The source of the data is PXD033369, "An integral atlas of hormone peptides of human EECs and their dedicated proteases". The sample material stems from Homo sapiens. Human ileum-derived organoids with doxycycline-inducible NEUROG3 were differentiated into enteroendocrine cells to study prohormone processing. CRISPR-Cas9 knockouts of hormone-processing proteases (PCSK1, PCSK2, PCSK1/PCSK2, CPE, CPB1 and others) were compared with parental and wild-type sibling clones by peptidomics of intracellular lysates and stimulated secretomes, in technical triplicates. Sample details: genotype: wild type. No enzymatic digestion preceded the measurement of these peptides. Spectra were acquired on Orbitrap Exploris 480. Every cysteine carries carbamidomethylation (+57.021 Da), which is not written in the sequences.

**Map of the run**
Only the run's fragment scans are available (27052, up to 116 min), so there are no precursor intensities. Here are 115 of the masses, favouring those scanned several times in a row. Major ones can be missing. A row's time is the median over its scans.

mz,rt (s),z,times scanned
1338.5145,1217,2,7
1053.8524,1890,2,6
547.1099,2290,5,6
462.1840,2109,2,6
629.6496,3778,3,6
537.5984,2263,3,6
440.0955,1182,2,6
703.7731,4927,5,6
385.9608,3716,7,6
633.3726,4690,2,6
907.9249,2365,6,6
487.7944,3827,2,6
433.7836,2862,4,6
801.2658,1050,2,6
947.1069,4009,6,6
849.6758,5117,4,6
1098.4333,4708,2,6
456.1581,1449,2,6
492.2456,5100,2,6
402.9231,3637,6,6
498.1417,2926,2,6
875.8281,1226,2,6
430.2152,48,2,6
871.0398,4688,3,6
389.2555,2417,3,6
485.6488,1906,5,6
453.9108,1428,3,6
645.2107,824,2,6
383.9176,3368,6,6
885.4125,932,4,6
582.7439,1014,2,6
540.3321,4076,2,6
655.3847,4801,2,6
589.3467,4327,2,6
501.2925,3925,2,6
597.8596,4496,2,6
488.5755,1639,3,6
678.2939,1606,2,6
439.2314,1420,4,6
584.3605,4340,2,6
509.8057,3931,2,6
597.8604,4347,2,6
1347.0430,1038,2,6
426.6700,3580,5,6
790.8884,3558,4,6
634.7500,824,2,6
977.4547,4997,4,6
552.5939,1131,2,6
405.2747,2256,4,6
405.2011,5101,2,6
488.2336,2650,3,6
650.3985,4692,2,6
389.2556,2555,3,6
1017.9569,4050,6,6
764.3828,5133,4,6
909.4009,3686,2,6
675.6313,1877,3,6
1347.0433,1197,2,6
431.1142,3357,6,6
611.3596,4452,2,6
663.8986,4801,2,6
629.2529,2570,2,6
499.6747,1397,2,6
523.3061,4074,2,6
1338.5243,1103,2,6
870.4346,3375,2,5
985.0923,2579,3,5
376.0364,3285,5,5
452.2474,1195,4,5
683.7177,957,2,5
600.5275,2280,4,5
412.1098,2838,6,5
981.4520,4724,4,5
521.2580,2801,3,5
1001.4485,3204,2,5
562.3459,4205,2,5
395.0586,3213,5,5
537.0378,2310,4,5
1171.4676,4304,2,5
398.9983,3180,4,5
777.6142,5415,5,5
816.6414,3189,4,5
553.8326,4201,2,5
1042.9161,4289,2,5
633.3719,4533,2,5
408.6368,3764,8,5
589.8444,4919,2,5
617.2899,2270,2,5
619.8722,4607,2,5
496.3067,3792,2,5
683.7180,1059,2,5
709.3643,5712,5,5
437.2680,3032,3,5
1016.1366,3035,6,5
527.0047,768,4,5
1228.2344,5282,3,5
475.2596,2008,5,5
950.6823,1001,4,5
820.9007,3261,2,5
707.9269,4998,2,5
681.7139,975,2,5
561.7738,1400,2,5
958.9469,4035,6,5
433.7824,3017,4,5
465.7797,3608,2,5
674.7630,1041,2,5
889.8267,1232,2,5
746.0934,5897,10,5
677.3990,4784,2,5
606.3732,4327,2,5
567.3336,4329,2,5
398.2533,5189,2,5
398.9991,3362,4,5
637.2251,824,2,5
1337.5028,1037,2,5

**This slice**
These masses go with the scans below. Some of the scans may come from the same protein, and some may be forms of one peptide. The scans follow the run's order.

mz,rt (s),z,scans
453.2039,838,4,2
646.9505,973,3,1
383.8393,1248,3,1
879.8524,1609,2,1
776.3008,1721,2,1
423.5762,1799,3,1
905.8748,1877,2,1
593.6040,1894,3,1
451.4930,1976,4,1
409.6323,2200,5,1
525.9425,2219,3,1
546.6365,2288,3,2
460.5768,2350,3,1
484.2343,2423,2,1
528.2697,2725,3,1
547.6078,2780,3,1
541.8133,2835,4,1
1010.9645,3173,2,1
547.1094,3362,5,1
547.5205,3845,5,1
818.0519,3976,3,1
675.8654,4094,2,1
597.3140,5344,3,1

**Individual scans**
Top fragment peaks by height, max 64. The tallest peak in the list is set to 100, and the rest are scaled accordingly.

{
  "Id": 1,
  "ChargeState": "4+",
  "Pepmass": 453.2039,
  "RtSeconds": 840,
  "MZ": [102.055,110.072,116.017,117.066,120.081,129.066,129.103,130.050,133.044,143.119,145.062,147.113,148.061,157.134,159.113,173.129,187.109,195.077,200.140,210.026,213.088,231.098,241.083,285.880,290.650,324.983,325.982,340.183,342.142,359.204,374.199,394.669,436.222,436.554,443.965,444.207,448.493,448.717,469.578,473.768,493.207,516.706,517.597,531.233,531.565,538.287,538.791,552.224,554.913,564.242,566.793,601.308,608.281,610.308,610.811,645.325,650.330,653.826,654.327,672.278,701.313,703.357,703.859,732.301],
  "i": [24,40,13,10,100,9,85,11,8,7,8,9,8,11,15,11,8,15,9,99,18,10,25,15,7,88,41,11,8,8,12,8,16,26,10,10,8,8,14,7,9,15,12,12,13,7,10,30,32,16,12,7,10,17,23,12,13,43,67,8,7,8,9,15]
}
Identified fragments: 147.11 -> y1 +K | 493.21 -> y4 +GCE | 564.24 -> y5 +A | 701.31 -> y6 +H | 394.67 -> y7++ +S | 516.71 -> y9++ +DE | 552.22 -> y10++ +A | 732.30 -> y13++ +TCV | 531.23 -> y14+++ +K | 554.91 -> y15+++ +A | 608.28 -> b5 | 129.10 -> y1-H2O | 102.06 -> imm E | 110.07 -> imm H | 120.08 -> imm F | 133.04 -> imm C(cam) | 531.57 -> y14+++ M+1
Interpretation: FAKTCVADESHAGCEK
Assignment confidence: 0.99
Close rivals: -
Source protein: Albumin (ALB, P02769, Bos taurus), a common contaminant

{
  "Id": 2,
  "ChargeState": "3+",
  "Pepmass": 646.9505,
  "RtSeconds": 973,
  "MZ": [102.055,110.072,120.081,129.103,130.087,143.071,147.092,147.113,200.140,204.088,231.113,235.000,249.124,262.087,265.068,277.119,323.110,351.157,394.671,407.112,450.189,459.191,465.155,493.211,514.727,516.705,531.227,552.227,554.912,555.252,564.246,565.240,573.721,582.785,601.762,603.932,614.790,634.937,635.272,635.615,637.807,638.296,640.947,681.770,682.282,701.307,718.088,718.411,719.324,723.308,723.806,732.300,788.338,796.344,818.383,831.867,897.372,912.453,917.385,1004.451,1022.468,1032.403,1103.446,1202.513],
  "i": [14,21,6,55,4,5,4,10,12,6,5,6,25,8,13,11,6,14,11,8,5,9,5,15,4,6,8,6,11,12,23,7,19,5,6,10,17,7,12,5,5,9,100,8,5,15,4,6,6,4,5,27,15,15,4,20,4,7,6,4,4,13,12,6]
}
Against scan 1, the neutral mass is about 129.04 Da heavier. The peaks in common include scan 1's y4, y5, y6, y7++, y9++, y10++, y13++ and y15+++.
Identified fragments: 147.11 -> y1 +K | 493.21 -> y4 +GCE | 564.25 -> y5 +A | 701.31 -> y6 +H | 351.16 -> y6++ | 788.34 -> y7 +S | 394.67 -> y7++ | 917.39 -> y8 +E | 459.19 -> y8++ | 1032.40 -> y9 +D | 516.71 -> y9++ | 1103.45 -> y10 +A | 552.23 -> y10++ | 1202.51 -> y11 +V | 601.76 -> y11++ | 681.77 -> y12++ +C | 732.30 -> y13++ +T | 796.34 -> y14++ +K | 831.87 -> y15++ +A | 554.91 -> y15+++ | 603.93 -> y16+++ +F | 277.12 -> b2 +EF | 1022.47 -> b9 | 129.10 -> y1-H2O | 130.09 -> y1-NH3 | 450.19 -> y8-H2O++ | 719.32 -> b6-H2O | 818.38 -> b7-H2O | 1004.45 -> b9-H2O | 102.06 -> a1 | 249.12 -> a2 | 640.95 -> p-H2O+++ | 200.14 -> AK internal | 262.09 -> TC internal | 110.07 -> imm H | 120.08 -> imm F
Interpretation: EFAKTCVADESHAGCEK
Assignment confidence: 0.99
Close rivals: -
Source protein: Albumin (ALB, P02769, Bos taurus), a common contaminant

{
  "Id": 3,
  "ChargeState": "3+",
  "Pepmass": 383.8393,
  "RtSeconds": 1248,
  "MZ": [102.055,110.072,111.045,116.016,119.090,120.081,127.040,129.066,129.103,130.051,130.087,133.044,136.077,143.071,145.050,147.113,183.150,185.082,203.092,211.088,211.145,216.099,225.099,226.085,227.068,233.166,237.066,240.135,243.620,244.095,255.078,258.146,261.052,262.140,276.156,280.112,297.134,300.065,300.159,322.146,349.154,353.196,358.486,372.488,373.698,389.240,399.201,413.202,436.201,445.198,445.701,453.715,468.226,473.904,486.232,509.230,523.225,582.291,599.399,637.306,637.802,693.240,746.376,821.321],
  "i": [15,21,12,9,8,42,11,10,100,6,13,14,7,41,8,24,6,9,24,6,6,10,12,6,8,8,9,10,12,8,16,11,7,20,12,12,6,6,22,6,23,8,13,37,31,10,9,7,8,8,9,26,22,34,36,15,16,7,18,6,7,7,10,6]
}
Identified fragments: 262.14 -> y2 +KD | 399.20 -> y3 +H | 486.23 -> y4 +S | 243.62 -> y4++ | 300.16 -> y5++ +L | 746.38 -> y6 +F | 373.70 -> y6++ | 453.72 -> y7++ +C | 244.10 -> b2 +NE | 468.23 -> y4-H2O | 582.29 -> y5-NH3 | 445.20 -> y7-NH3++ | 509.23 -> y8-H2O++ | 226.09 -> b2-H2O | 227.07 -> b2-NH3 | 216.10 -> a2 | 353.20 -> SHK internal | 102.06 -> imm E | 110.07 -> imm H | 120.08 -> imm F | 133.04 -> imm C(cam) | 445.70 -> y7-NH3++ M+1
Interpretation: NECFLSHKD
Assignment confidence: 0.99
Close rivals: -
Source protein: Albumin (ALB, P02769, Bos taurus), a common contaminant

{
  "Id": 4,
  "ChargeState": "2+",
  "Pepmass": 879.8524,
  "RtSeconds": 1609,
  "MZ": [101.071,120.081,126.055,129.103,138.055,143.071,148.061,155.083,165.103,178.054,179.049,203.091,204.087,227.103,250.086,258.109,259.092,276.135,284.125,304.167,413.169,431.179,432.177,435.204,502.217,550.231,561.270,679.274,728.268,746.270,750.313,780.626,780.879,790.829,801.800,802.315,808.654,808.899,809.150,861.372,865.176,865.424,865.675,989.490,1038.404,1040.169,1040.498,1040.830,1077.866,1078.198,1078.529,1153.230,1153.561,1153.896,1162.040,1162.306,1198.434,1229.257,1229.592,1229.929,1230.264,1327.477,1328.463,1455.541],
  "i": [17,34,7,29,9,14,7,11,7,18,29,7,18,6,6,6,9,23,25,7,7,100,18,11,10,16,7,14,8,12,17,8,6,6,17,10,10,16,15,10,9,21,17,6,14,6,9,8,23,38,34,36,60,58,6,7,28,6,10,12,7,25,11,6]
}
Identified fragments: 179.05 -> y1 +C | 250.09 -> y2 +A | 435.20 -> y4 +KG | 550.23 -> y5 +D | 679.27 -> y6 +E | 750.31 -> y7 +A | 1038.40 -> y9 +CQ | 1198.43 -> y10 +C | 1327.48 -> y11 +E | 1455.54 -> y12 +Q | 728.27 -> y12++ | 801.80 -> y13++ +F | 304.17 -> b3 +GVF | 561.27 -> b5 +QE | 790.83 -> b14++ | 431.18 -> y8-NH3++ | 129.10 -> a2 | 101.07 -> imm Q | 120.08 -> imm F
Interpretation: GVFQECCQAEDKGAC
Assignment confidence: 0.99
Close rivals: -
Source protein: Albumin (ALB, P02769, Bos taurus), a common contaminant

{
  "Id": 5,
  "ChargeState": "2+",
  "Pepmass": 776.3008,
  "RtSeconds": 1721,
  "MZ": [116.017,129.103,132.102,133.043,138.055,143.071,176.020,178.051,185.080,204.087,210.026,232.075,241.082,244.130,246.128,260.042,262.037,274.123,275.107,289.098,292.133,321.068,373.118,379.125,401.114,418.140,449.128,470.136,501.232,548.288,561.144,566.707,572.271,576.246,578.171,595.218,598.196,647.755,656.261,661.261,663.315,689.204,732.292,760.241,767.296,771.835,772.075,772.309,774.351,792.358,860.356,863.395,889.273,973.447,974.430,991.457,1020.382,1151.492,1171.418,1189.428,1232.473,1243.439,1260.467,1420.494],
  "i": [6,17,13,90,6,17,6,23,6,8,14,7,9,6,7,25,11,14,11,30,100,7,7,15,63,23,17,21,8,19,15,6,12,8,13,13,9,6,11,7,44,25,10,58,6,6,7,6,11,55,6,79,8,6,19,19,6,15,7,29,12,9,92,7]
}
Identified fragments: 132.10 -> y1 +L | 292.13 -> y2 +C | 548.29 -> y5 +KGA | 663.32 -> y6 +D | 792.36 -> y7 +E | 863.40 -> y8 +A | 991.46 -> y9 +Q | 1151.49 -> y10 +C | 576.25 -> y10++ | 656.26 -> y11++ +C | 241.08 -> b2 +[Gln->pyro-Glu]-QE | 401.11 -> b3 +C | 561.14 -> b4 +C | 689.20 -> b5 +Q | 760.24 -> b6 +A | 566.71 -> b9++ +EDK | 1189.43 -> b10 +G | 595.22 -> b10++ | 1260.47 -> b11 +A | 1420.49 -> b12 +C | 274.12 -> y2-H2O | 774.35 -> y7-H2O | 973.45 -> y9-H2O | 974.43 -> y9-NH3 | 1171.42 -> b10-H2O | 1243.44 -> b11-NH3 | 373.12 -> a3 | 1232.47 -> a11 | 767.30 -> p-H2O++ | 232.08 -> AC internal | 244.13 -> DK internal | 289.10 -> CQ internal | 321.07 -> CC internal | 449.13 -> CCQ internal | 578.17 -> ECCQ internal | 133.04 -> imm C(cam)
Interpretation: [Gln->pyro-Glu]-QECCQAEDKGACL
Assignment confidence: 0.99
Close rivals: -
Source protein: Albumin (ALB, P02769, Bos taurus), a common contaminant

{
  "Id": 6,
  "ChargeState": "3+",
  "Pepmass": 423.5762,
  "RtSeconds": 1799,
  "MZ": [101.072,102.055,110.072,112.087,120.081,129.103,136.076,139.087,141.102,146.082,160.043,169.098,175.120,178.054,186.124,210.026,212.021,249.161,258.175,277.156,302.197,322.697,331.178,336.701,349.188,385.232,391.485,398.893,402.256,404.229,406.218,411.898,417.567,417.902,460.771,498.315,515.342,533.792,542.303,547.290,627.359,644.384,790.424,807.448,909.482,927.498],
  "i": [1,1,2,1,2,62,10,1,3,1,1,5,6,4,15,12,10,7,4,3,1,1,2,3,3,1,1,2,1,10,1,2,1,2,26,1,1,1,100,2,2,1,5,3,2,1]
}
Identified fragments: 175.12 -> y1 +R | 402.26 -> y3 +AR | 515.34 -> y4 +I | 258.18 -> y4++ | 644.38 -> y5 +E | 322.70 -> y5++ | 807.45 -> y6 +Y | 404.23 -> y6++ | 460.77 -> y7++ +L | 542.30 -> y8++ +Y | 186.12 -> b2 +GK | 349.19 -> b3 +Y | 385.23 -> y3-NH3 | 498.32 -> y4-NH3 | 627.36 -> y5-NH3 | 790.42 -> y6-NH3 | 533.79 -> y8-NH3++ | 169.10 -> b2-NH3 | 331.18 -> b3-H2O | 417.90 -> p-NH3+++ | 249.16 -> YL-CO internal | 277.16 -> YL internal | 102.06 -> imm E | 112.09 -> imm R-NH3 | 136.08 -> imm Y
Interpretation: GKYLYEIARR
Assignment confidence: 0.99
Close rivals: -
Source protein: Albumin (ALB, P02769, Bos taurus), a common contaminant

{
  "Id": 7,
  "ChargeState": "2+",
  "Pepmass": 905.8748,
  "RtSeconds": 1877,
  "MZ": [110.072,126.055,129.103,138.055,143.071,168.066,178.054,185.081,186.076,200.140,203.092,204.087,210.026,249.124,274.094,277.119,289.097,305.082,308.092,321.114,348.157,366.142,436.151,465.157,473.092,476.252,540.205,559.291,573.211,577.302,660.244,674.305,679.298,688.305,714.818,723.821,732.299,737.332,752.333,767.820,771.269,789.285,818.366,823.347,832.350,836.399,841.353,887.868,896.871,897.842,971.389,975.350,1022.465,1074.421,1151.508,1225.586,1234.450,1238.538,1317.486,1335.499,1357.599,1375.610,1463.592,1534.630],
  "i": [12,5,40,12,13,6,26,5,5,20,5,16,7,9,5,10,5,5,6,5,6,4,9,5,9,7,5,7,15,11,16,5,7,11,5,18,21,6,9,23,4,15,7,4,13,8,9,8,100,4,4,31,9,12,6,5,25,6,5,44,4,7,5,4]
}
Against scan 2, the neutral mass is about 128.09 Da lighter. Recurring here: scan 2's b2 and b9. Moved by the same mass: scan 2's y5 to 436.15 (y4 here), y6 to 573.21 (y5 here), y7 to 660.24 (y6 here), y8 to 789.29 (y7 here), y10 to 975.35 (y9 here).
Identified fragments: 308.09 -> y2 +CE | 436.15 -> y4 +AG | 573.21 -> y5 +H | 660.24 -> y6 +S | 789.29 -> y7 +E | 975.35 -> y9 +AD | 1074.42 -> y10 +V | 1234.45 -> y11 +C | 1335.50 -> y12 +T | 1463.59 -> y13 +K | 732.30 -> y13++ | 1534.63 -> y14 +A | 767.82 -> y14++ | 841.35 -> y15++ +F | 277.12 -> b2 +EF | 348.16 -> b3 +A | 476.25 -> b4 +K | 577.30 -> b5 +T | 737.33 -> b6 +C | 836.40 -> b7 +V | 1022.47 -> b9 +AD | 1151.51 -> b10 +E | 1238.54 -> b11 +S | 1375.61 -> b12 +H | 688.31 -> b12++ | 723.82 -> b13++ +A | 752.33 -> b14++ +G | 832.35 -> b15++ +C | 771.27 -> y7-H2O | 1317.49 -> y12-H2O | 559.29 -> b5-H2O | 1357.60 -> b12-H2O | 679.30 -> b12-H2O++ | 714.82 -> b13-H2O++ | 823.35 -> b15-H2O++ | 249.12 -> a2 | 896.87 -> p-H2O++ | 200.14 -> AK internal | 289.10 -> AGC internal | 110.07 -> imm H
Interpretation: EFAKTCVADESHAGCE
Assignment confidence: 0.99
Close rivals: -
Source protein: Albumin (ALB, P02769, Bos taurus), a common contaminant

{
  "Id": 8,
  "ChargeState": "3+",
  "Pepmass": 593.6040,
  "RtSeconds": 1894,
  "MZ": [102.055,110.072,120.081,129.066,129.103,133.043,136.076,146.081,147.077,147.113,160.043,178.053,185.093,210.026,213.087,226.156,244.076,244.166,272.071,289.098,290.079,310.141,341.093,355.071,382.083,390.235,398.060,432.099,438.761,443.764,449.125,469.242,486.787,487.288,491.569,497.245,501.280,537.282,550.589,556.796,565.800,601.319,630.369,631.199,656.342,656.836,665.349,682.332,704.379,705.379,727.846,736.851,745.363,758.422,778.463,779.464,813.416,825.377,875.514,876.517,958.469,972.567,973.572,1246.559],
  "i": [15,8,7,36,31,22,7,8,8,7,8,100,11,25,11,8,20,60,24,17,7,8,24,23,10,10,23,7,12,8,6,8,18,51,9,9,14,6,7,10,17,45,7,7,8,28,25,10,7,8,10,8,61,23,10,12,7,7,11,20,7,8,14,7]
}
Identified fragments: 147.11 -> y1 +K | 244.17 -> y2 +P | 630.37 -> y5 +CLL | 758.42 -> y7 +GA | 443.76 -> y8++ +K | 501.28 -> y9++ +D | 565.80 -> y10++ +E | 601.32 -> y11++ +A | 665.35 -> y12++ +Q | 745.36 -> y13++ +C | 497.25 -> y13+++ | 825.38 -> y14++ +C | 550.59 -> y14+++ | 290.08 -> b2 +EC | 129.10 -> y1-H2O | 226.16 -> y2-H2O | 556.80 -> y10-H2O++ | 656.34 -> y12-H2O++ | 656.84 -> y12-NH3++ | 736.85 -> y13-NH3++ | 272.07 -> b2-H2O | 432.10 -> b3-H2O | 631.20 -> b5-H2O | 102.06 -> a1 | 289.10 -> GAC internal | 449.13 -> CCQ internal | 133.04 -> imm C(cam)
Interpretation: ECCQAEDKGACLLPK
Assignment confidence: 0.99
Close rivals: -
Source protein: Albumin (ALB, P02769, Bos taurus), a common contaminant

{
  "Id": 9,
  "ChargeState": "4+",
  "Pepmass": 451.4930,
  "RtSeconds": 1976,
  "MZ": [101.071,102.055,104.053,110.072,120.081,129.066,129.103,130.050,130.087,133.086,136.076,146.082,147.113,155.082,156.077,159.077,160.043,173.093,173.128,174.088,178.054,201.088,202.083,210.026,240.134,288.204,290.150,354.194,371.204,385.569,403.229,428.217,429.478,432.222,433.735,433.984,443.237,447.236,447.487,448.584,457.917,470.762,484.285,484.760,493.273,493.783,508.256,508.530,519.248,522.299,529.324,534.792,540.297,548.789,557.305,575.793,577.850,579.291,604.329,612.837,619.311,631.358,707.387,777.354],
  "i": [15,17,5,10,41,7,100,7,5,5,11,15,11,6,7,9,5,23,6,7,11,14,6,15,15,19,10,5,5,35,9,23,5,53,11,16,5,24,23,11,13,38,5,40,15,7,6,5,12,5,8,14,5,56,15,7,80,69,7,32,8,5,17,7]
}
Identified fragments: 432.22 -> y4 | 579.29 -> y5 +F | 290.15 -> y5++ | 707.39 -> y6 +K | 354.19 -> y6++ | 428.22 -> b7++ | 484.76 -> b8++ +I | 548.79 -> b9++ +Q | 612.84 -> b10++ +K | 457.92 -> b11+++ +F | 604.33 -> b10-NH3++ | 447.24 -> p-NH3++++ | 101.07 -> imm Q | 102.06 -> imm E | 120.08 -> imm F | 447.49 -> p-NH3++++ M+1
Interpretation: [Gln->pyro-Glu]-QRLRCASIQKFGERA
Assignment confidence: 0.90
Close rivals: -
Source protein: Albumin (ALB, P02769, Bos taurus), a common contaminant

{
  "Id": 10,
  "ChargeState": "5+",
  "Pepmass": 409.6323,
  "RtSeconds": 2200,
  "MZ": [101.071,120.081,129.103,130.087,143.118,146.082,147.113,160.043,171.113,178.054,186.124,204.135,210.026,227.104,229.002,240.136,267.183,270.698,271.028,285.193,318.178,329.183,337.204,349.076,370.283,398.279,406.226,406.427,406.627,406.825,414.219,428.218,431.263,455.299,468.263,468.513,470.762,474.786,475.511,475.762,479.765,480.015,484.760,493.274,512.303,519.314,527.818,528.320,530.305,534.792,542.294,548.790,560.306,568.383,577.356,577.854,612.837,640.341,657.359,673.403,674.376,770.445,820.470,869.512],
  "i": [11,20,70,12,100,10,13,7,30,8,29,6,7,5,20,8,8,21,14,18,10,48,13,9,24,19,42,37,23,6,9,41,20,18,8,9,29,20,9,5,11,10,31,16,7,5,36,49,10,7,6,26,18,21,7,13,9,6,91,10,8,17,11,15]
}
Relative to scan 9, the neutral mass is about 241.18 Da heavier. Recurring here: that scan's b7++, b8++, b9++ and b10++. Shifted by that mass, divided by the ion's charge: that scan's y4 to 673.40 (y6 here), y5 to 820.47 (y7 here), y6++ to 474.79 (y8++ here).
Identified fragments: 147.11 -> y1 +K | 673.40 -> y6 | 337.20 -> y6++ | 820.47 -> y7 +F | 474.79 -> y8++ +K | 428.22 -> b7++ | 484.76 -> b8++ +I | 548.79 -> b9++ +Q | 612.84 -> b10++ +K | 129.10 -> y1-H2O | 130.09 -> y1-NH3 | 530.31 -> y9-NH3++ | 519.31 -> b4-H2O | 406.23 -> p-NH3^5 | 329.18 -> SIQ internal | 101.07 -> imm Q | 120.08 -> imm F | 406.43 -> p-NH3^5 M+1 | 406.63 -> p-NH3^5 M+2 | 406.83 -> p-NH3^5 M+3
Interpretation: [Gln->pyro-Glu]-QRLRCASIQKFGERALK
Assignment confidence: 0.90
Close rivals: -
Source protein: Albumin (ALB, P02769, Bos taurus), a common contaminant
Likely also present: AVGKVIPELNGK, charge 3, m/z 408.92; its peaks: 171.11 -> b2 | 204.14 -> y2 | 318.18 -> y3 | 431.26 -> y4 | 455.30 -> b5 | 560.31 -> y5 | 568.38 -> b6 | 657.36 -> y6 | 770.45 -> y7 | 869.51 -> y8

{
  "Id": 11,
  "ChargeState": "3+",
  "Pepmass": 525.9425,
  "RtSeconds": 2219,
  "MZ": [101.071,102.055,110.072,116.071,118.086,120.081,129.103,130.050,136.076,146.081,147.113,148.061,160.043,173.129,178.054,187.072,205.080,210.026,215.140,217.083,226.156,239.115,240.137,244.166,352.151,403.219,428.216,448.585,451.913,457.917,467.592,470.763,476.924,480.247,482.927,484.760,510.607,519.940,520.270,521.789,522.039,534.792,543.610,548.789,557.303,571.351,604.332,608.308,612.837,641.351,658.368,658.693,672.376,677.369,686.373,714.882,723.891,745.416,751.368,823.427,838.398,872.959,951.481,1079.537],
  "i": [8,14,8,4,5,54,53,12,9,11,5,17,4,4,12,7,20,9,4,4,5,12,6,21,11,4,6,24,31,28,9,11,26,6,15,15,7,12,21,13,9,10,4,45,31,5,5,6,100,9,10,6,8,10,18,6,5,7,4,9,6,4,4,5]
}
Against scan 9, this peptide measures about 227.14 Da lighter. Recurring here: scan 9's b7++, b8++, b9++ and b10++. Shifted by that mass: scan 9's y4 to 205.08 (y2 here), y5 to 352.15 (y3 here), y6 to 480.25 (y4 here).
Identified fragments: 148.06 -> y1 +E | 205.08 -> y2 +G | 352.15 -> y3 +F | 480.25 -> y4 +K | 608.31 -> y5 +Q | 428.22 -> b7++ | 484.76 -> b8++ +I | 548.79 -> b9++ +Q | 612.84 -> b10++ +K | 686.37 -> b11++ +F | 714.88 -> b12++ +G | 130.05 -> y1-H2O | 187.07 -> y2-H2O | 723.89 -> y12-H2O++ | 751.37 -> b6-NH3 | 838.40 -> b7-NH3 | 951.48 -> b8-NH3 | 1079.54 -> b9-NH3 | 677.37 -> b11-H2O++ | 519.94 -> p-H2O+++ | 520.27 -> p-NH3+++ | 101.07 -> imm Q | 102.06 -> imm E | 120.08 -> imm F
Interpretation: [Gln->pyro-Glu]-QRLRCASIQKFGE
Assignment confidence: 0.99
Close rivals: -
Source protein: Albumin (ALB, P02769, Bos taurus), a common contaminant

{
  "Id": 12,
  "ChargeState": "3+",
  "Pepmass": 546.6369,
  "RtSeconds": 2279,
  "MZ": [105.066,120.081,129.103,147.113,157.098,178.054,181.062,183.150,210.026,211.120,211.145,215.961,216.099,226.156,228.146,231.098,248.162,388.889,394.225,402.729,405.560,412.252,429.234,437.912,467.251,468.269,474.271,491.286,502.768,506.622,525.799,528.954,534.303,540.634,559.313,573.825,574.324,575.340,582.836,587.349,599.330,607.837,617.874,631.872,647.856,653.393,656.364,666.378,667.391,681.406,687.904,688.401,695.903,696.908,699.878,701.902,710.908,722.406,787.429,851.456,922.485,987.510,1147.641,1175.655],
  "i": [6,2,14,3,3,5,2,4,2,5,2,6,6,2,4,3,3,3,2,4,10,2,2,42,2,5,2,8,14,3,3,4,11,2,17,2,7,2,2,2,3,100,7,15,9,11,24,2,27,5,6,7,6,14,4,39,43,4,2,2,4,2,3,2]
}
Identified fragments: 147.11 -> y1 +K | 248.16 -> y2 +T | 575.34 -> y5 +VEV | 722.41 -> y6 +F | 851.46 -> y7 +E | 922.49 -> y8 +A | 525.80 -> y9++ +K | 1147.64 -> y10 +P | 574.32 -> y10++ | 647.86 -> y11++ +F | 216.10 -> b2 +SQ | 394.23 -> b7++ | 129.10 -> y1-H2O | 540.63 -> p-H2O+++ | 120.08 -> imm F
Interpretation: SQKFPKAEFVEVTK
Assignment confidence: 0.90
Close rivals: -
Source protein: Albumin (ALB, P02769, Bos taurus), a common contaminant

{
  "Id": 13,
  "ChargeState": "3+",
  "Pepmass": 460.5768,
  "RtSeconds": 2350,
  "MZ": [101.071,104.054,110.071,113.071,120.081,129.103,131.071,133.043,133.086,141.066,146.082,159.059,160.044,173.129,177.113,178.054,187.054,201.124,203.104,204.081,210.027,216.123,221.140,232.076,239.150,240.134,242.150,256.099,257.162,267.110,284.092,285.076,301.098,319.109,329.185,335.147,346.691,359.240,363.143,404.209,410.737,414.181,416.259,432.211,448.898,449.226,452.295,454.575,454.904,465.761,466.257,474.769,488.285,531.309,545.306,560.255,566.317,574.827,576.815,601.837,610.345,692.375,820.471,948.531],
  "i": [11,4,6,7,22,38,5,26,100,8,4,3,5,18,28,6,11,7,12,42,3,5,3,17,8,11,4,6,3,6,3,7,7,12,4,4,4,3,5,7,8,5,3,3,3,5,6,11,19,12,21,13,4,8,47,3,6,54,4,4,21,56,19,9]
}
Identified fragments: 359.24 -> y3 +RAL | 488.29 -> y4 +E | 545.31 -> y5 +G | 692.38 -> y6 +F | 346.69 -> y6++ | 820.47 -> y7 +K | 410.74 -> y7++ | 948.53 -> y8 +Q | 474.77 -> y8++ | 531.31 -> y9++ +I | 574.83 -> y10++ +S | 610.35 -> y11++ +A | 232.08 -> b2 +CA | 319.11 -> b3 +S | 560.26 -> b5 +IQ | 465.76 -> y8-H2O++ | 466.26 -> y8-NH3++ | 566.32 -> y10-NH3++ | 601.84 -> y11-NH3++ | 301.10 -> b3-H2O | 414.18 -> b4-H2O | 133.04 -> a1 | 204.08 -> a2 | 454.58 -> p-H2O+++ | 454.90 -> p-NH3+++ | 173.13 -> SI-CO internal | 201.12 -> SI internal | 242.15 -> IQ internal | 257.16 -> QK internal | 329.19 -> SIQ internal | 101.07 -> imm Q | 120.08 -> imm F
Interpretation: CASIQKFGERAL
Assignment confidence: 0.99
Close rivals: -
Source protein: Albumin (ALB, P02769, Bos taurus), a common contaminant

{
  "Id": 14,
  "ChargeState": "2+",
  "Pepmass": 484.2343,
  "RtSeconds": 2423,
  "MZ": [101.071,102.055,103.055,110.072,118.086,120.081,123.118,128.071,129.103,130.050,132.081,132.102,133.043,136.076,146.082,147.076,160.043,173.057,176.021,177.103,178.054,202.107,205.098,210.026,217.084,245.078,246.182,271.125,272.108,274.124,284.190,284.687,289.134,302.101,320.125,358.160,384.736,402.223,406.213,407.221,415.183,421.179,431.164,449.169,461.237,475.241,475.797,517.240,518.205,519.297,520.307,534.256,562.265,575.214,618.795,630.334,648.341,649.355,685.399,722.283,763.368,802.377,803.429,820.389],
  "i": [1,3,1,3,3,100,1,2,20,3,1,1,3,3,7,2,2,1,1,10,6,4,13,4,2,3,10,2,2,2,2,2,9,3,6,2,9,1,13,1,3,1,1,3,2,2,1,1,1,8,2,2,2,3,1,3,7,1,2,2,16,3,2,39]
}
Identified fragments: 118.09 -> y1 +V | 246.18 -> y2 +K | 406.21 -> y3 +C | 519.30 -> y4 +L | 648.34 -> y5 +E | 763.37 -> y6 +D | 820.39 -> y7 +G | 205.10 -> b2 +FG | 320.13 -> b3 +D | 449.17 -> b4 +E | 722.28 -> b6 +LC | 630.33 -> y5-H2O | 802.38 -> y7-H2O | 177.10 -> a2 | 173.06 -> GD internal | 217.08 -> DE-CO internal | 245.08 -> DE internal | 274.12 -> LC internal | 289.13 -> CK internal | 302.10 -> GDE internal | 358.16 -> DEL internal | 415.18 -> GDEL internal | 102.06 -> imm E | 120.08 -> imm F | 133.04 -> imm C(cam)
Interpretation: FGDELCKV
Assignment confidence: 0.99
Close rivals: -
Source protein: Albumin (ALB, P02769, Bos taurus), a common contaminant

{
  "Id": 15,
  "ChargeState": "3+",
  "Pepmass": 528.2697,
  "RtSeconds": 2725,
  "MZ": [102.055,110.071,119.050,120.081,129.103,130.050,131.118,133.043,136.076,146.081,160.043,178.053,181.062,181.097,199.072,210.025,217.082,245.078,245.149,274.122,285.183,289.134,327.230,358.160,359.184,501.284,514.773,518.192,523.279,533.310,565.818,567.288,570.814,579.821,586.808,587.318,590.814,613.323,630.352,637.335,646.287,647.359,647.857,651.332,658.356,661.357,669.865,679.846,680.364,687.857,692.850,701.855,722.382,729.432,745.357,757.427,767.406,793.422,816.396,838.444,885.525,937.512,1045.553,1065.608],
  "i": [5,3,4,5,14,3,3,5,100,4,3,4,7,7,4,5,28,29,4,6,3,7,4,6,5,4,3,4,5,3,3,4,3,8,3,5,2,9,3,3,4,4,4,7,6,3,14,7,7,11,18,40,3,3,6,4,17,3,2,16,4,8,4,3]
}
Identified fragments: 181.10 -> y1 +Y-[Amidated] | 567.29 -> y4 +RET | 767.41 -> y6 +SL | 838.44 -> y7 +A | 937.51 -> y8 +V | 1065.61 -> y9 +K | 533.31 -> y9++ | 613.32 -> y10++ +C | 669.87 -> y11++ +L | 245.08 -> b2 +DE | 358.16 -> b3 +L | 518.19 -> b4 +C | 646.29 -> b5 +K | 745.36 -> b6 +V | 816.40 -> b7 +A | 586.81 -> b10++ +SLR | 651.33 -> b11++ +E | 701.86 -> b12++ +T | 661.36 -> y11-NH3++ | 692.85 -> b12-H2O++ | 217.08 -> a2 | 274.12 -> LC internal | 289.13 -> CK internal | 501.28 -> LCKV internal | 102.06 -> imm E | 133.04 -> imm C(cam) | 136.08 -> imm Y
Interpretation: DELCKVASLRETY-[Amidated]
Assignment confidence: 0.99
Close rivals: -
Source protein: Albumin (ALB, P02769, Bos taurus), a common contaminant

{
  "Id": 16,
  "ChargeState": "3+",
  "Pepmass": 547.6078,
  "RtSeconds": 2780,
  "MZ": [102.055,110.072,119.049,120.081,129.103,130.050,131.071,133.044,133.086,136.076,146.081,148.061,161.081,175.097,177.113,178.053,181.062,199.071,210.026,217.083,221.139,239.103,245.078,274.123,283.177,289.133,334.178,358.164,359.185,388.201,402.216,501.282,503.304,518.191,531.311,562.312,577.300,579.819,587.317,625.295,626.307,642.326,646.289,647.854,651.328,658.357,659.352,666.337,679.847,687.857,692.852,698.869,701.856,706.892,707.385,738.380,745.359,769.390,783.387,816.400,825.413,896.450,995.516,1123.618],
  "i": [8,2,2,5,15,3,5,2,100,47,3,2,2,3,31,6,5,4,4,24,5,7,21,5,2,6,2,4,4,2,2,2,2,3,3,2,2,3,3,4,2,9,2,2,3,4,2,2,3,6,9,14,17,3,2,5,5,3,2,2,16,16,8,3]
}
Compared with scan 15, this peptide measures about 58.01 Da heavier. The peaks in common include scan 15's b2, b3, b4, b5, b6, b7, b11++ and b12++. Moved by the same mass: scan 15's y4 to 625.30 (y5 here), y6 to 825.41 (y7 here), y7 to 896.45 (y8 here), y8 to 995.52 (y9 here), y9 to 1123.62 (y10 here).
Identified fragments: 239.10 -> y2 +YG | 625.30 -> y5 +RET | 738.38 -> y6 +L | 825.41 -> y7 +S | 896.45 -> y8 +A | 995.52 -> y9 +V | 1123.62 -> y10 +K | 562.31 -> y10++ | 642.33 -> y11++ +C | 698.87 -> y12++ +L | 245.08 -> b2 +DE | 358.16 -> b3 +L | 518.19 -> b4 +C | 646.29 -> b5 +K | 745.36 -> b6 +V | 816.40 -> b7 +A | 651.33 -> b11++ | 701.86 -> b12++ +T | 783.39 -> b13++ +Y | 692.85 -> b12-H2O++ | 217.08 -> a2 | 274.12 -> LC internal | 289.13 -> CK internal | 388.20 -> CKV internal | 402.22 -> LCK internal | 102.06 -> imm E | 133.04 -> imm C(cam) | 136.08 -> imm Y
Interpretation: DELCKVASLRETYG
Assignment confidence: 0.99
Close rivals: -
Source protein: Albumin (ALB, P02769, Bos taurus), a common contaminant

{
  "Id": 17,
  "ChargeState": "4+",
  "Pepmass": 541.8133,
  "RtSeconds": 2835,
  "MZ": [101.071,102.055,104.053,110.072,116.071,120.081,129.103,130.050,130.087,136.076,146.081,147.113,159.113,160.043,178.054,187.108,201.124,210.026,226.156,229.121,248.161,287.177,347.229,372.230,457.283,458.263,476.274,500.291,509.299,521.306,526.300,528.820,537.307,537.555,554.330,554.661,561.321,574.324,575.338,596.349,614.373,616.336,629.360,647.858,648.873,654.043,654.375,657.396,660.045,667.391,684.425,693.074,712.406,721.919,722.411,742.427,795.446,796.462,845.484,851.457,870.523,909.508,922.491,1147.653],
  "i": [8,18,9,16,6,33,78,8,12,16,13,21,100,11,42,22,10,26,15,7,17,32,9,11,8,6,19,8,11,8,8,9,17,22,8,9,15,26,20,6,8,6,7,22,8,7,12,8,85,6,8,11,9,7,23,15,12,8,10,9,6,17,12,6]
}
Compared with scan 12, this peptide measures about 526.34 Da heavier. Recurring here: that scan's y2, y5, y6, y7, y8, y10, y10++ and y11++. Shifted by that mass, divided by the ion's charge: that scan's b2 to 742.43 (b7 here), b7++ to 657.40 (b12++ here).
Identified fragments: 147.11 -> y1 +K | 248.16 -> y2 +T | 347.23 -> y3 +V | 476.27 -> y4 +E | 575.34 -> y5 +V | 722.41 -> y6 +F | 851.46 -> y7 +E | 922.49 -> y8 +A | 1147.65 -> y10 +PK | 574.32 -> y10++ | 647.86 -> y11++ +F | 660.05 -> y17+++ | 693.07 -> y18+++ +V | 187.11 -> b2 +SV | 614.37 -> b6 | 742.43 -> b7 +Q | 870.52 -> b8 +K | 509.30 -> b9++ +F | 657.40 -> b12++ +PKA | 721.92 -> b13++ +E | 795.45 -> b14++ +F | 909.51 -> b16++ +VE | 129.10 -> y1-H2O | 130.09 -> y1-NH3 | 116.07 -> y2-NH3++ | 458.26 -> y4-H2O | 596.35 -> b6-H2O | 500.29 -> b9-H2O++ | 648.87 -> b12-NH3++ | 159.11 -> a2 | 537.31 -> p-H2O++++ | 537.56 -> p-NH3++++ | 201.12 -> LS internal | 226.16 -> PK internal | 229.12 -> VE internal | 457.28 -> LSQK internal | 101.07 -> imm Q | 102.06 -> imm E | 120.08 -> imm F
Interpretation: SVARLSQKFPKAEFVEVTK
Assignment confidence: 0.99
Close rivals: -
Source protein: Albumin (ALB, P02769, Bos taurus), a common contaminant

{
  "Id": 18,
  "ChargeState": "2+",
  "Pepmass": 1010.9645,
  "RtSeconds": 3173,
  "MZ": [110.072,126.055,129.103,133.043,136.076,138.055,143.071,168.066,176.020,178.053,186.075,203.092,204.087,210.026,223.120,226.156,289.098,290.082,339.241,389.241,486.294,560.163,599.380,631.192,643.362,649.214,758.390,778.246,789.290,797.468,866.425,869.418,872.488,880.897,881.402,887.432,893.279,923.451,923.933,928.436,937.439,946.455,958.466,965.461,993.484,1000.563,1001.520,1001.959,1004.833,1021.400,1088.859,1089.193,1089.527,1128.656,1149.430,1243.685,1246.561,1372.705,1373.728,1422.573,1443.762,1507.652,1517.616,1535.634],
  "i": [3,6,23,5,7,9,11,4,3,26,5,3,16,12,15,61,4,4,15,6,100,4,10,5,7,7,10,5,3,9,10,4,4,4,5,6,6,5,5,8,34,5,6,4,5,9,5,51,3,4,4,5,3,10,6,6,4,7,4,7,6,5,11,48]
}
Compared with scan 8, the neutral mass is about 242.12 Da heavier. Recurring here: scan 8's b2. Shifted by that mass, divided by the ion's charge: scan 8's y1 to 389.24 (y3 here), y2 to 486.29 (y4 here), y5 to 872.49 (y7 here), y7 to 1000.56 (y9 here), y13++ to 866.43 (y15++ here).
Identified fragments: 389.24 -> y3 +KIE | 486.29 -> y4 +P | 599.38 -> y5 +L | 872.49 -> y7 +CL | 1000.56 -> y9 +GA | 1128.66 -> y10 +K | 1243.69 -> y11 +D | 1372.71 -> y12 +E | 1443.76 -> y13 +A | 866.43 -> y15++ +CQ | 946.46 -> y16++ +C | 290.08 -> b2 +EC | 649.21 -> b5 +CQA | 778.25 -> b6 +E | 893.28 -> b7 +D | 1149.43 -> b10 +KGA | 1422.57 -> b12 +CL | 1535.63 -> b13 +L | 880.90 -> b15++ +PK | 937.44 -> b16++ +I | 560.16 -> b4-H2O | 631.19 -> b5-H2O | 1517.62 -> b13-H2O | 928.44 -> b16-H2O++ | 1001.96 -> p-H2O++ | 226.16 -> PK internal | 289.10 -> CQ internal | 339.24 -> LPK internal | 133.04 -> imm C(cam) | 881.40 -> b15++ M+1
Interpretation: ECCQAEDKGACLLPKIE
Assignment confidence: 0.99
Close rivals: -
Source protein: Albumin (ALB, P02769, Bos taurus), a common contaminant

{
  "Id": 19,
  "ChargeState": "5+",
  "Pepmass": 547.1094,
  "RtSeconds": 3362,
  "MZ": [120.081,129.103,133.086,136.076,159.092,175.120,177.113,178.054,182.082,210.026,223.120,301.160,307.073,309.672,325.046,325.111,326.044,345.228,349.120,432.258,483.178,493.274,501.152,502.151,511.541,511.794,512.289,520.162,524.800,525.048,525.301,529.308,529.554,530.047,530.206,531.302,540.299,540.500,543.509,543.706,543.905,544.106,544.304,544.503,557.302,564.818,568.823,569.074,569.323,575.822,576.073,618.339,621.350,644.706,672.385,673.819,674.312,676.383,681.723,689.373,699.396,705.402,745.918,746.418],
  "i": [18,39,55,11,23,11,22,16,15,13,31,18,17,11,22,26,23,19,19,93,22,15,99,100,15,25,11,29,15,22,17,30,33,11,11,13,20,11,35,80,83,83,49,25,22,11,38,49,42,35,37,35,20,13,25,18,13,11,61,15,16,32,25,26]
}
Identified fragments: 175.12 -> y1 +R | 345.23 -> y3 +VA | 432.26 -> y4 +S | 618.34 -> y5 +W | 309.67 -> y5++ | 689.37 -> y6 +A | 672.39 -> y12++ | 745.92 -> y13++ +F | 493.27 -> b8++ | 557.30 -> b9++ +Q | 621.35 -> b10++ +K | 681.72 -> b17+++ | 705.40 -> b18+++ +A | 301.16 -> y5-NH3++ | 543.51 -> p-H2O^5 | 543.71 -> p-NH3^5 | 120.08 -> imm F | 159.09 -> imm W | 543.91 -> p-NH3^5 M+1 | 544.11 -> p-NH3^5 M+2 | 544.30 -> p-NH3^5 M+3 | 746.42 -> y13++ M+1
Interpretation: QRLRCASIQKFGERALKAWSVAR
Assignment confidence: 0.90
Close rivals: -
Source protein: Albumin (ALB, P02769, Bos taurus), a common contaminant

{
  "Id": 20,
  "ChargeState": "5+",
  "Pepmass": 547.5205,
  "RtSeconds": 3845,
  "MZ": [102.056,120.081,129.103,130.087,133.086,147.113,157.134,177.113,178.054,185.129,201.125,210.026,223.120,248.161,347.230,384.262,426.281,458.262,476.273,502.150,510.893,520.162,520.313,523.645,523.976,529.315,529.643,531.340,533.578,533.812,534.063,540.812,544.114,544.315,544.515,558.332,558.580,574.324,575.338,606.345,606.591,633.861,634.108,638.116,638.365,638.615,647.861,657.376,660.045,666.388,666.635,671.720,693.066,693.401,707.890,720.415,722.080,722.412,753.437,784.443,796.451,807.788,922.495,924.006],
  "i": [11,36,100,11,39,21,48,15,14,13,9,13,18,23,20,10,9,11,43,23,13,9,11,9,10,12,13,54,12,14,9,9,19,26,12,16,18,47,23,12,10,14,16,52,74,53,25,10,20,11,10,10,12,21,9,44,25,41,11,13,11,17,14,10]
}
Compared with scan 17, the neutral mass is about 569.34 Da heavier. Recurring here: scan 17's y4, y5, y6, y8, y10++, y11++, y17+++ and y18+++.
Identified fragments: 147.11 -> y1 +K | 248.16 -> y2 +T | 347.23 -> y3 +V | 476.27 -> y4 +E | 575.34 -> y5 +V | 722.41 -> y6 +F | 922.50 -> y8 +AE | 574.32 -> y10++ +PK | 647.86 -> y11++ +F | 660.05 -> y17+++ | 693.07 -> y18+++ +V | 722.08 -> y19+++ +S | 807.79 -> y21+++ +AW | 185.13 -> b2 +AL | 384.26 -> b4 +KA | 657.38 -> b6 +WS | 529.64 -> b14+++ | 753.44 -> b20+++ | 796.45 -> b21+++ +E | 129.10 -> y1-H2O | 130.09 -> y1-NH3 | 458.26 -> y4-H2O | 157.13 -> a2 | 544.11 -> p-NH3^5 | 201.13 -> LS internal | 102.06 -> imm E | 120.08 -> imm F | 544.32 -> p-NH3^5 M+1 | 544.52 -> p-NH3^5 M+2 | 693.40 -> y18+++ M+1
Interpretation: ALKAWSVARLSQKFPKAEFVEVTK
Assignment confidence: 0.90
Close rivals: -
Source protein: Albumin (ALB, P02769, Bos taurus), a common contaminant

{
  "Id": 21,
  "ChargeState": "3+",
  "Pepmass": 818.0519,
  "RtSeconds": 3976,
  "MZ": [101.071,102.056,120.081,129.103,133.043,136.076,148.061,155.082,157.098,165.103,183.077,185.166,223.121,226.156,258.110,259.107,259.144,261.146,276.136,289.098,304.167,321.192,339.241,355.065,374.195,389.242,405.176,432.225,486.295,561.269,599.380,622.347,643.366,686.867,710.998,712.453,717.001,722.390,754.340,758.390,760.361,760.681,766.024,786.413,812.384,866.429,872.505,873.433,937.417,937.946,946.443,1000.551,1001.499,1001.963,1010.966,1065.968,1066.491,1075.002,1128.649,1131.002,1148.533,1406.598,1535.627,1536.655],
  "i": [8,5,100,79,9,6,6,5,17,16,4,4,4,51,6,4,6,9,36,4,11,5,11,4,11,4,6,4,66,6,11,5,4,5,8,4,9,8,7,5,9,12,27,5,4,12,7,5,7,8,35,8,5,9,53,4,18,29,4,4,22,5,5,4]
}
Relative to scan 18, the neutral mass is about 431.22 Da heavier. Shared peaks include that scan's y3, y4, y5, y7, y9, y10, y15++ and y16++.
Identified fragments: 148.06 -> y1 +E | 261.15 -> y2 +I | 389.24 -> y3 +K | 486.30 -> y4 +P | 599.38 -> y5 +L | 872.51 -> y7 +CL | 1000.55 -> y9 +GA | 1128.65 -> y10 +K | 622.35 -> y11++ +D | 686.87 -> y12++ +E | 722.39 -> y13++ +A | 786.41 -> y14++ +Q | 866.43 -> y15++ +C | 946.44 -> y16++ +C | 1010.97 -> y17++ +E | 1075.00 -> y18++ +Q | 717.00 -> y18+++ | 1148.53 -> y19++ +F | 766.02 -> y19+++ | 157.10 -> b2 +GV | 304.17 -> b3 +F | 432.23 -> b4 +Q | 561.27 -> b5 +E | 1001.96 -> y17-H2O++ | 1066.49 -> y18-NH3++ | 129.10 -> a2 | 812.38 -> p-NH3+++ | 226.16 -> PK internal | 258.11 -> QE internal | 276.14 -> FQ internal | 289.10 -> CQ internal | 339.24 -> LPK internal | 405.18 -> FQE internal | 101.07 -> imm Q | 102.06 -> imm E | 120.08 -> imm F | 133.04 -> imm C(cam)
Interpretation: GVFQECCQAEDKGACLLPKIE
Assignment confidence: 0.99
Close rivals: -
Source protein: Albumin (ALB, P02769, Bos taurus), a common contaminant

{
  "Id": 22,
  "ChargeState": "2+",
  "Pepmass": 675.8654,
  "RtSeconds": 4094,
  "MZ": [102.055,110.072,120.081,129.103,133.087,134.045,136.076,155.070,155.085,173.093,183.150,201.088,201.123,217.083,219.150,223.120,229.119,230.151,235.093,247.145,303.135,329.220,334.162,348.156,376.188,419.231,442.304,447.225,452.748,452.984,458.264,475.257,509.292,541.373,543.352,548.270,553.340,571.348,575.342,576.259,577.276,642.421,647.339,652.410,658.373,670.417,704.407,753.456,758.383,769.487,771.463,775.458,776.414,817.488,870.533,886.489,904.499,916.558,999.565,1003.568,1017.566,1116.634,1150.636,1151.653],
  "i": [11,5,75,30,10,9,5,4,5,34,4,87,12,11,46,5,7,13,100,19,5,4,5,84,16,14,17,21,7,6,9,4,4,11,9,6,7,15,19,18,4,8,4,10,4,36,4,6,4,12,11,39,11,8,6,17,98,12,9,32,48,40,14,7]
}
Identified fragments: 134.05 -> y1 +D | 235.09 -> y2 +T | 334.16 -> y3 +V | 575.34 -> y5 +KL | 775.46 -> y7 +VT | 904.50 -> y8 +E | 1003.57 -> y9 +V | 1150.64 -> y10 +F | 201.09 -> b2 +AE | 348.16 -> b3 +F | 447.23 -> b4 +V | 452.75 -> b8++ | 1017.57 -> b9 +L | 1116.63 -> b10 +V | 217.08 -> y2-H2O | 658.37 -> y6-H2O | 886.49 -> y8-H2O | 173.09 -> a2 | 419.23 -> a4 | 201.12 -> VT internal | 219.15 -> FV-CO internal | 229.12 -> VE internal | 230.15 -> TK internal | 247.15 -> FV internal | 329.22 -> VTK internal | 376.19 -> EFV internal | 442.30 -> VTKL internal | 458.26 -> EVTK internal | 475.26 -> FVEV internal | 102.06 -> imm E | 120.08 -> imm F
Interpretation: AEFVEVTKLVTD
Assignment confidence: 0.99
Close rivals: -
Source protein: Albumin (ALB, P02769, Bos taurus), a common contaminant

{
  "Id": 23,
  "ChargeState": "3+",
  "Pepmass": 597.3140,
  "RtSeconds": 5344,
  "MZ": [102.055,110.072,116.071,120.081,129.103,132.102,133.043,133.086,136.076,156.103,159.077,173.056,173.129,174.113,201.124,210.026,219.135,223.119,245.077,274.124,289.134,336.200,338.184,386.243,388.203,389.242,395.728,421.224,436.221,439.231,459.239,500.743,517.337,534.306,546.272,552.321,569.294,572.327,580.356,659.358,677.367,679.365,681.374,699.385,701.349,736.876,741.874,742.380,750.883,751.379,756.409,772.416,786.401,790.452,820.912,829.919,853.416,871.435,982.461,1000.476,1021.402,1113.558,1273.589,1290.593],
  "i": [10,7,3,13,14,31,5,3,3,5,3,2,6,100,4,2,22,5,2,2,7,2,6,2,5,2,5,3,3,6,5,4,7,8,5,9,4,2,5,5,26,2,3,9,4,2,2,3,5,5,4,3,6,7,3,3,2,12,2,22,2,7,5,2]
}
Identified fragments: 132.10 -> y1 +L | 219.14 -> y2 +S | 389.24 -> y4 +VA | 517.34 -> y5 +K | 677.37 -> y6 +C | 790.45 -> y7 +L | 395.73 -> y7++ | 546.27 -> y10++ +GDE | 201.12 -> b2 +SL | 338.18 -> b3 +H | 439.23 -> b4 +T | 552.32 -> b5 +L | 699.39 -> b6 +F | 756.41 -> b7 +G | 871.44 -> b8 +D | 436.22 -> b8++ | 1000.48 -> b9 +E | 500.74 -> b9++ | 1113.56 -> b10 +L | 1273.59 -> b11 +C | 701.35 -> b12++ +K | 750.88 -> b13++ +V | 786.40 -> b14++ +A | 829.92 -> b15++ +S | 659.36 -> y6-H2O | 421.22 -> b4-H2O | 534.31 -> b5-H2O | 681.37 -> b6-H2O | 853.42 -> b8-H2O | 982.46 -> b9-H2O | 741.87 -> b13-H2O++ | 820.91 -> b15-H2O++ | 173.13 -> a2 | 159.08 -> AS internal | 173.06 -> GD internal | 245.08 -> DE internal | 274.12 -> LC internal | 289.13 -> CK internal | 386.24 -> KVAS internal | 388.20 -> CKV internal | 459.24 -> CKVA internal | 102.06 -> imm E | 110.07 -> imm H | 120.08 -> imm F | 133.04 -> imm C(cam) | 742.38 -> b13-H2O++ M+1 | 751.38 -> b13++ M+1
Interpretation: SLHTLFGDELCKVASL
Assignment confidence: 0.99
Close rivals: -
Source protein: Albumin (ALB, P02769, Bos taurus), a common contaminant

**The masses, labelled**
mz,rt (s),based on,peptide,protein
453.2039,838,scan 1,FAKTCVADESHAGCEK,"ALB of Bos taurus, a contaminant"
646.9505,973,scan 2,EFAKTCVADESHAGCEK,"ALB of Bos taurus, a contaminant"
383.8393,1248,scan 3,NECFLSHKD,"ALB of Bos taurus, a contaminant"
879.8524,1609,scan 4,GVFQECCQAEDKGAC,"ALB of Bos taurus, a contaminant"
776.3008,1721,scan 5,[Gln->pyro-Glu]-QECCQAEDKGACL,"ALB of Bos taurus, a contaminant"
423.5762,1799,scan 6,GKYLYEIARR,"ALB of Bos taurus, a contaminant"
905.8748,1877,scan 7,EFAKTCVADESHAGCE,"ALB of Bos taurus, a contaminant"
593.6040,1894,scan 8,ECCQAEDKGACLLPK,"ALB of Bos taurus, a contaminant"
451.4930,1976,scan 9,[Gln->pyro-Glu]-QRLRCASIQKFGERA,"ALB of Bos taurus, a contaminant"
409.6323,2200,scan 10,[Gln->pyro-Glu]-QRLRCASIQKFGERALK,"ALB of Bos taurus, a contaminant"
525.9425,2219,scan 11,[Gln->pyro-Glu]-QRLRCASIQKFGE,"ALB of Bos taurus, a contaminant"
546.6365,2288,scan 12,SQKFPKAEFVEVTK,"ALB of Bos taurus, a contaminant"
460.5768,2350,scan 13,CASIQKFGERAL,"ALB of Bos taurus, a contaminant"
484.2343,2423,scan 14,FGDELCKV,"ALB of Bos taurus, a contaminant"
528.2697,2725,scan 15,DELCKVASLRETY-[Amidated],"ALB of Bos taurus, a contaminant"
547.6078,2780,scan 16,DELCKVASLRETYG,"ALB of Bos taurus, a contaminant"
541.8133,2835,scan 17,SVARLSQKFPKAEFVEVTK,"ALB of Bos taurus, a contaminant"
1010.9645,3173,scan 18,ECCQAEDKGACLLPKIE,"ALB of Bos taurus, a contaminant"
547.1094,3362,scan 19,QRLRCASIQKFGERALKAWSVAR,"ALB of Bos taurus, a contaminant"
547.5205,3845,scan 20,ALKAWSVARLSQKFPKAEFVEVTK,"ALB of Bos taurus, a contaminant"
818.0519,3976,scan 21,GVFQECCQAEDKGACLLPKIE,"ALB of Bos taurus, a contaminant"
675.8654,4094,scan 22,AEFVEVTKLVTD,"ALB of Bos taurus, a contaminant"
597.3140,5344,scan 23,SLHTLFGDELCKVASL,"ALB of Bos taurus, a contaminant"

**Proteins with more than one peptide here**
- Scans 1, 2, 3, 4, 5, 6, 7, 8, 9, 10, 11, 12, 13, 14, 15, 16, 17, 18, 19, 20, 21, 22 and 23: 23 peptides of Albumin (ALB, P02769, Bos taurus), a common contaminant. These scans cover residues 72-109, 123-131, 159-168, 186-206 and 219-260 of its 607 residues.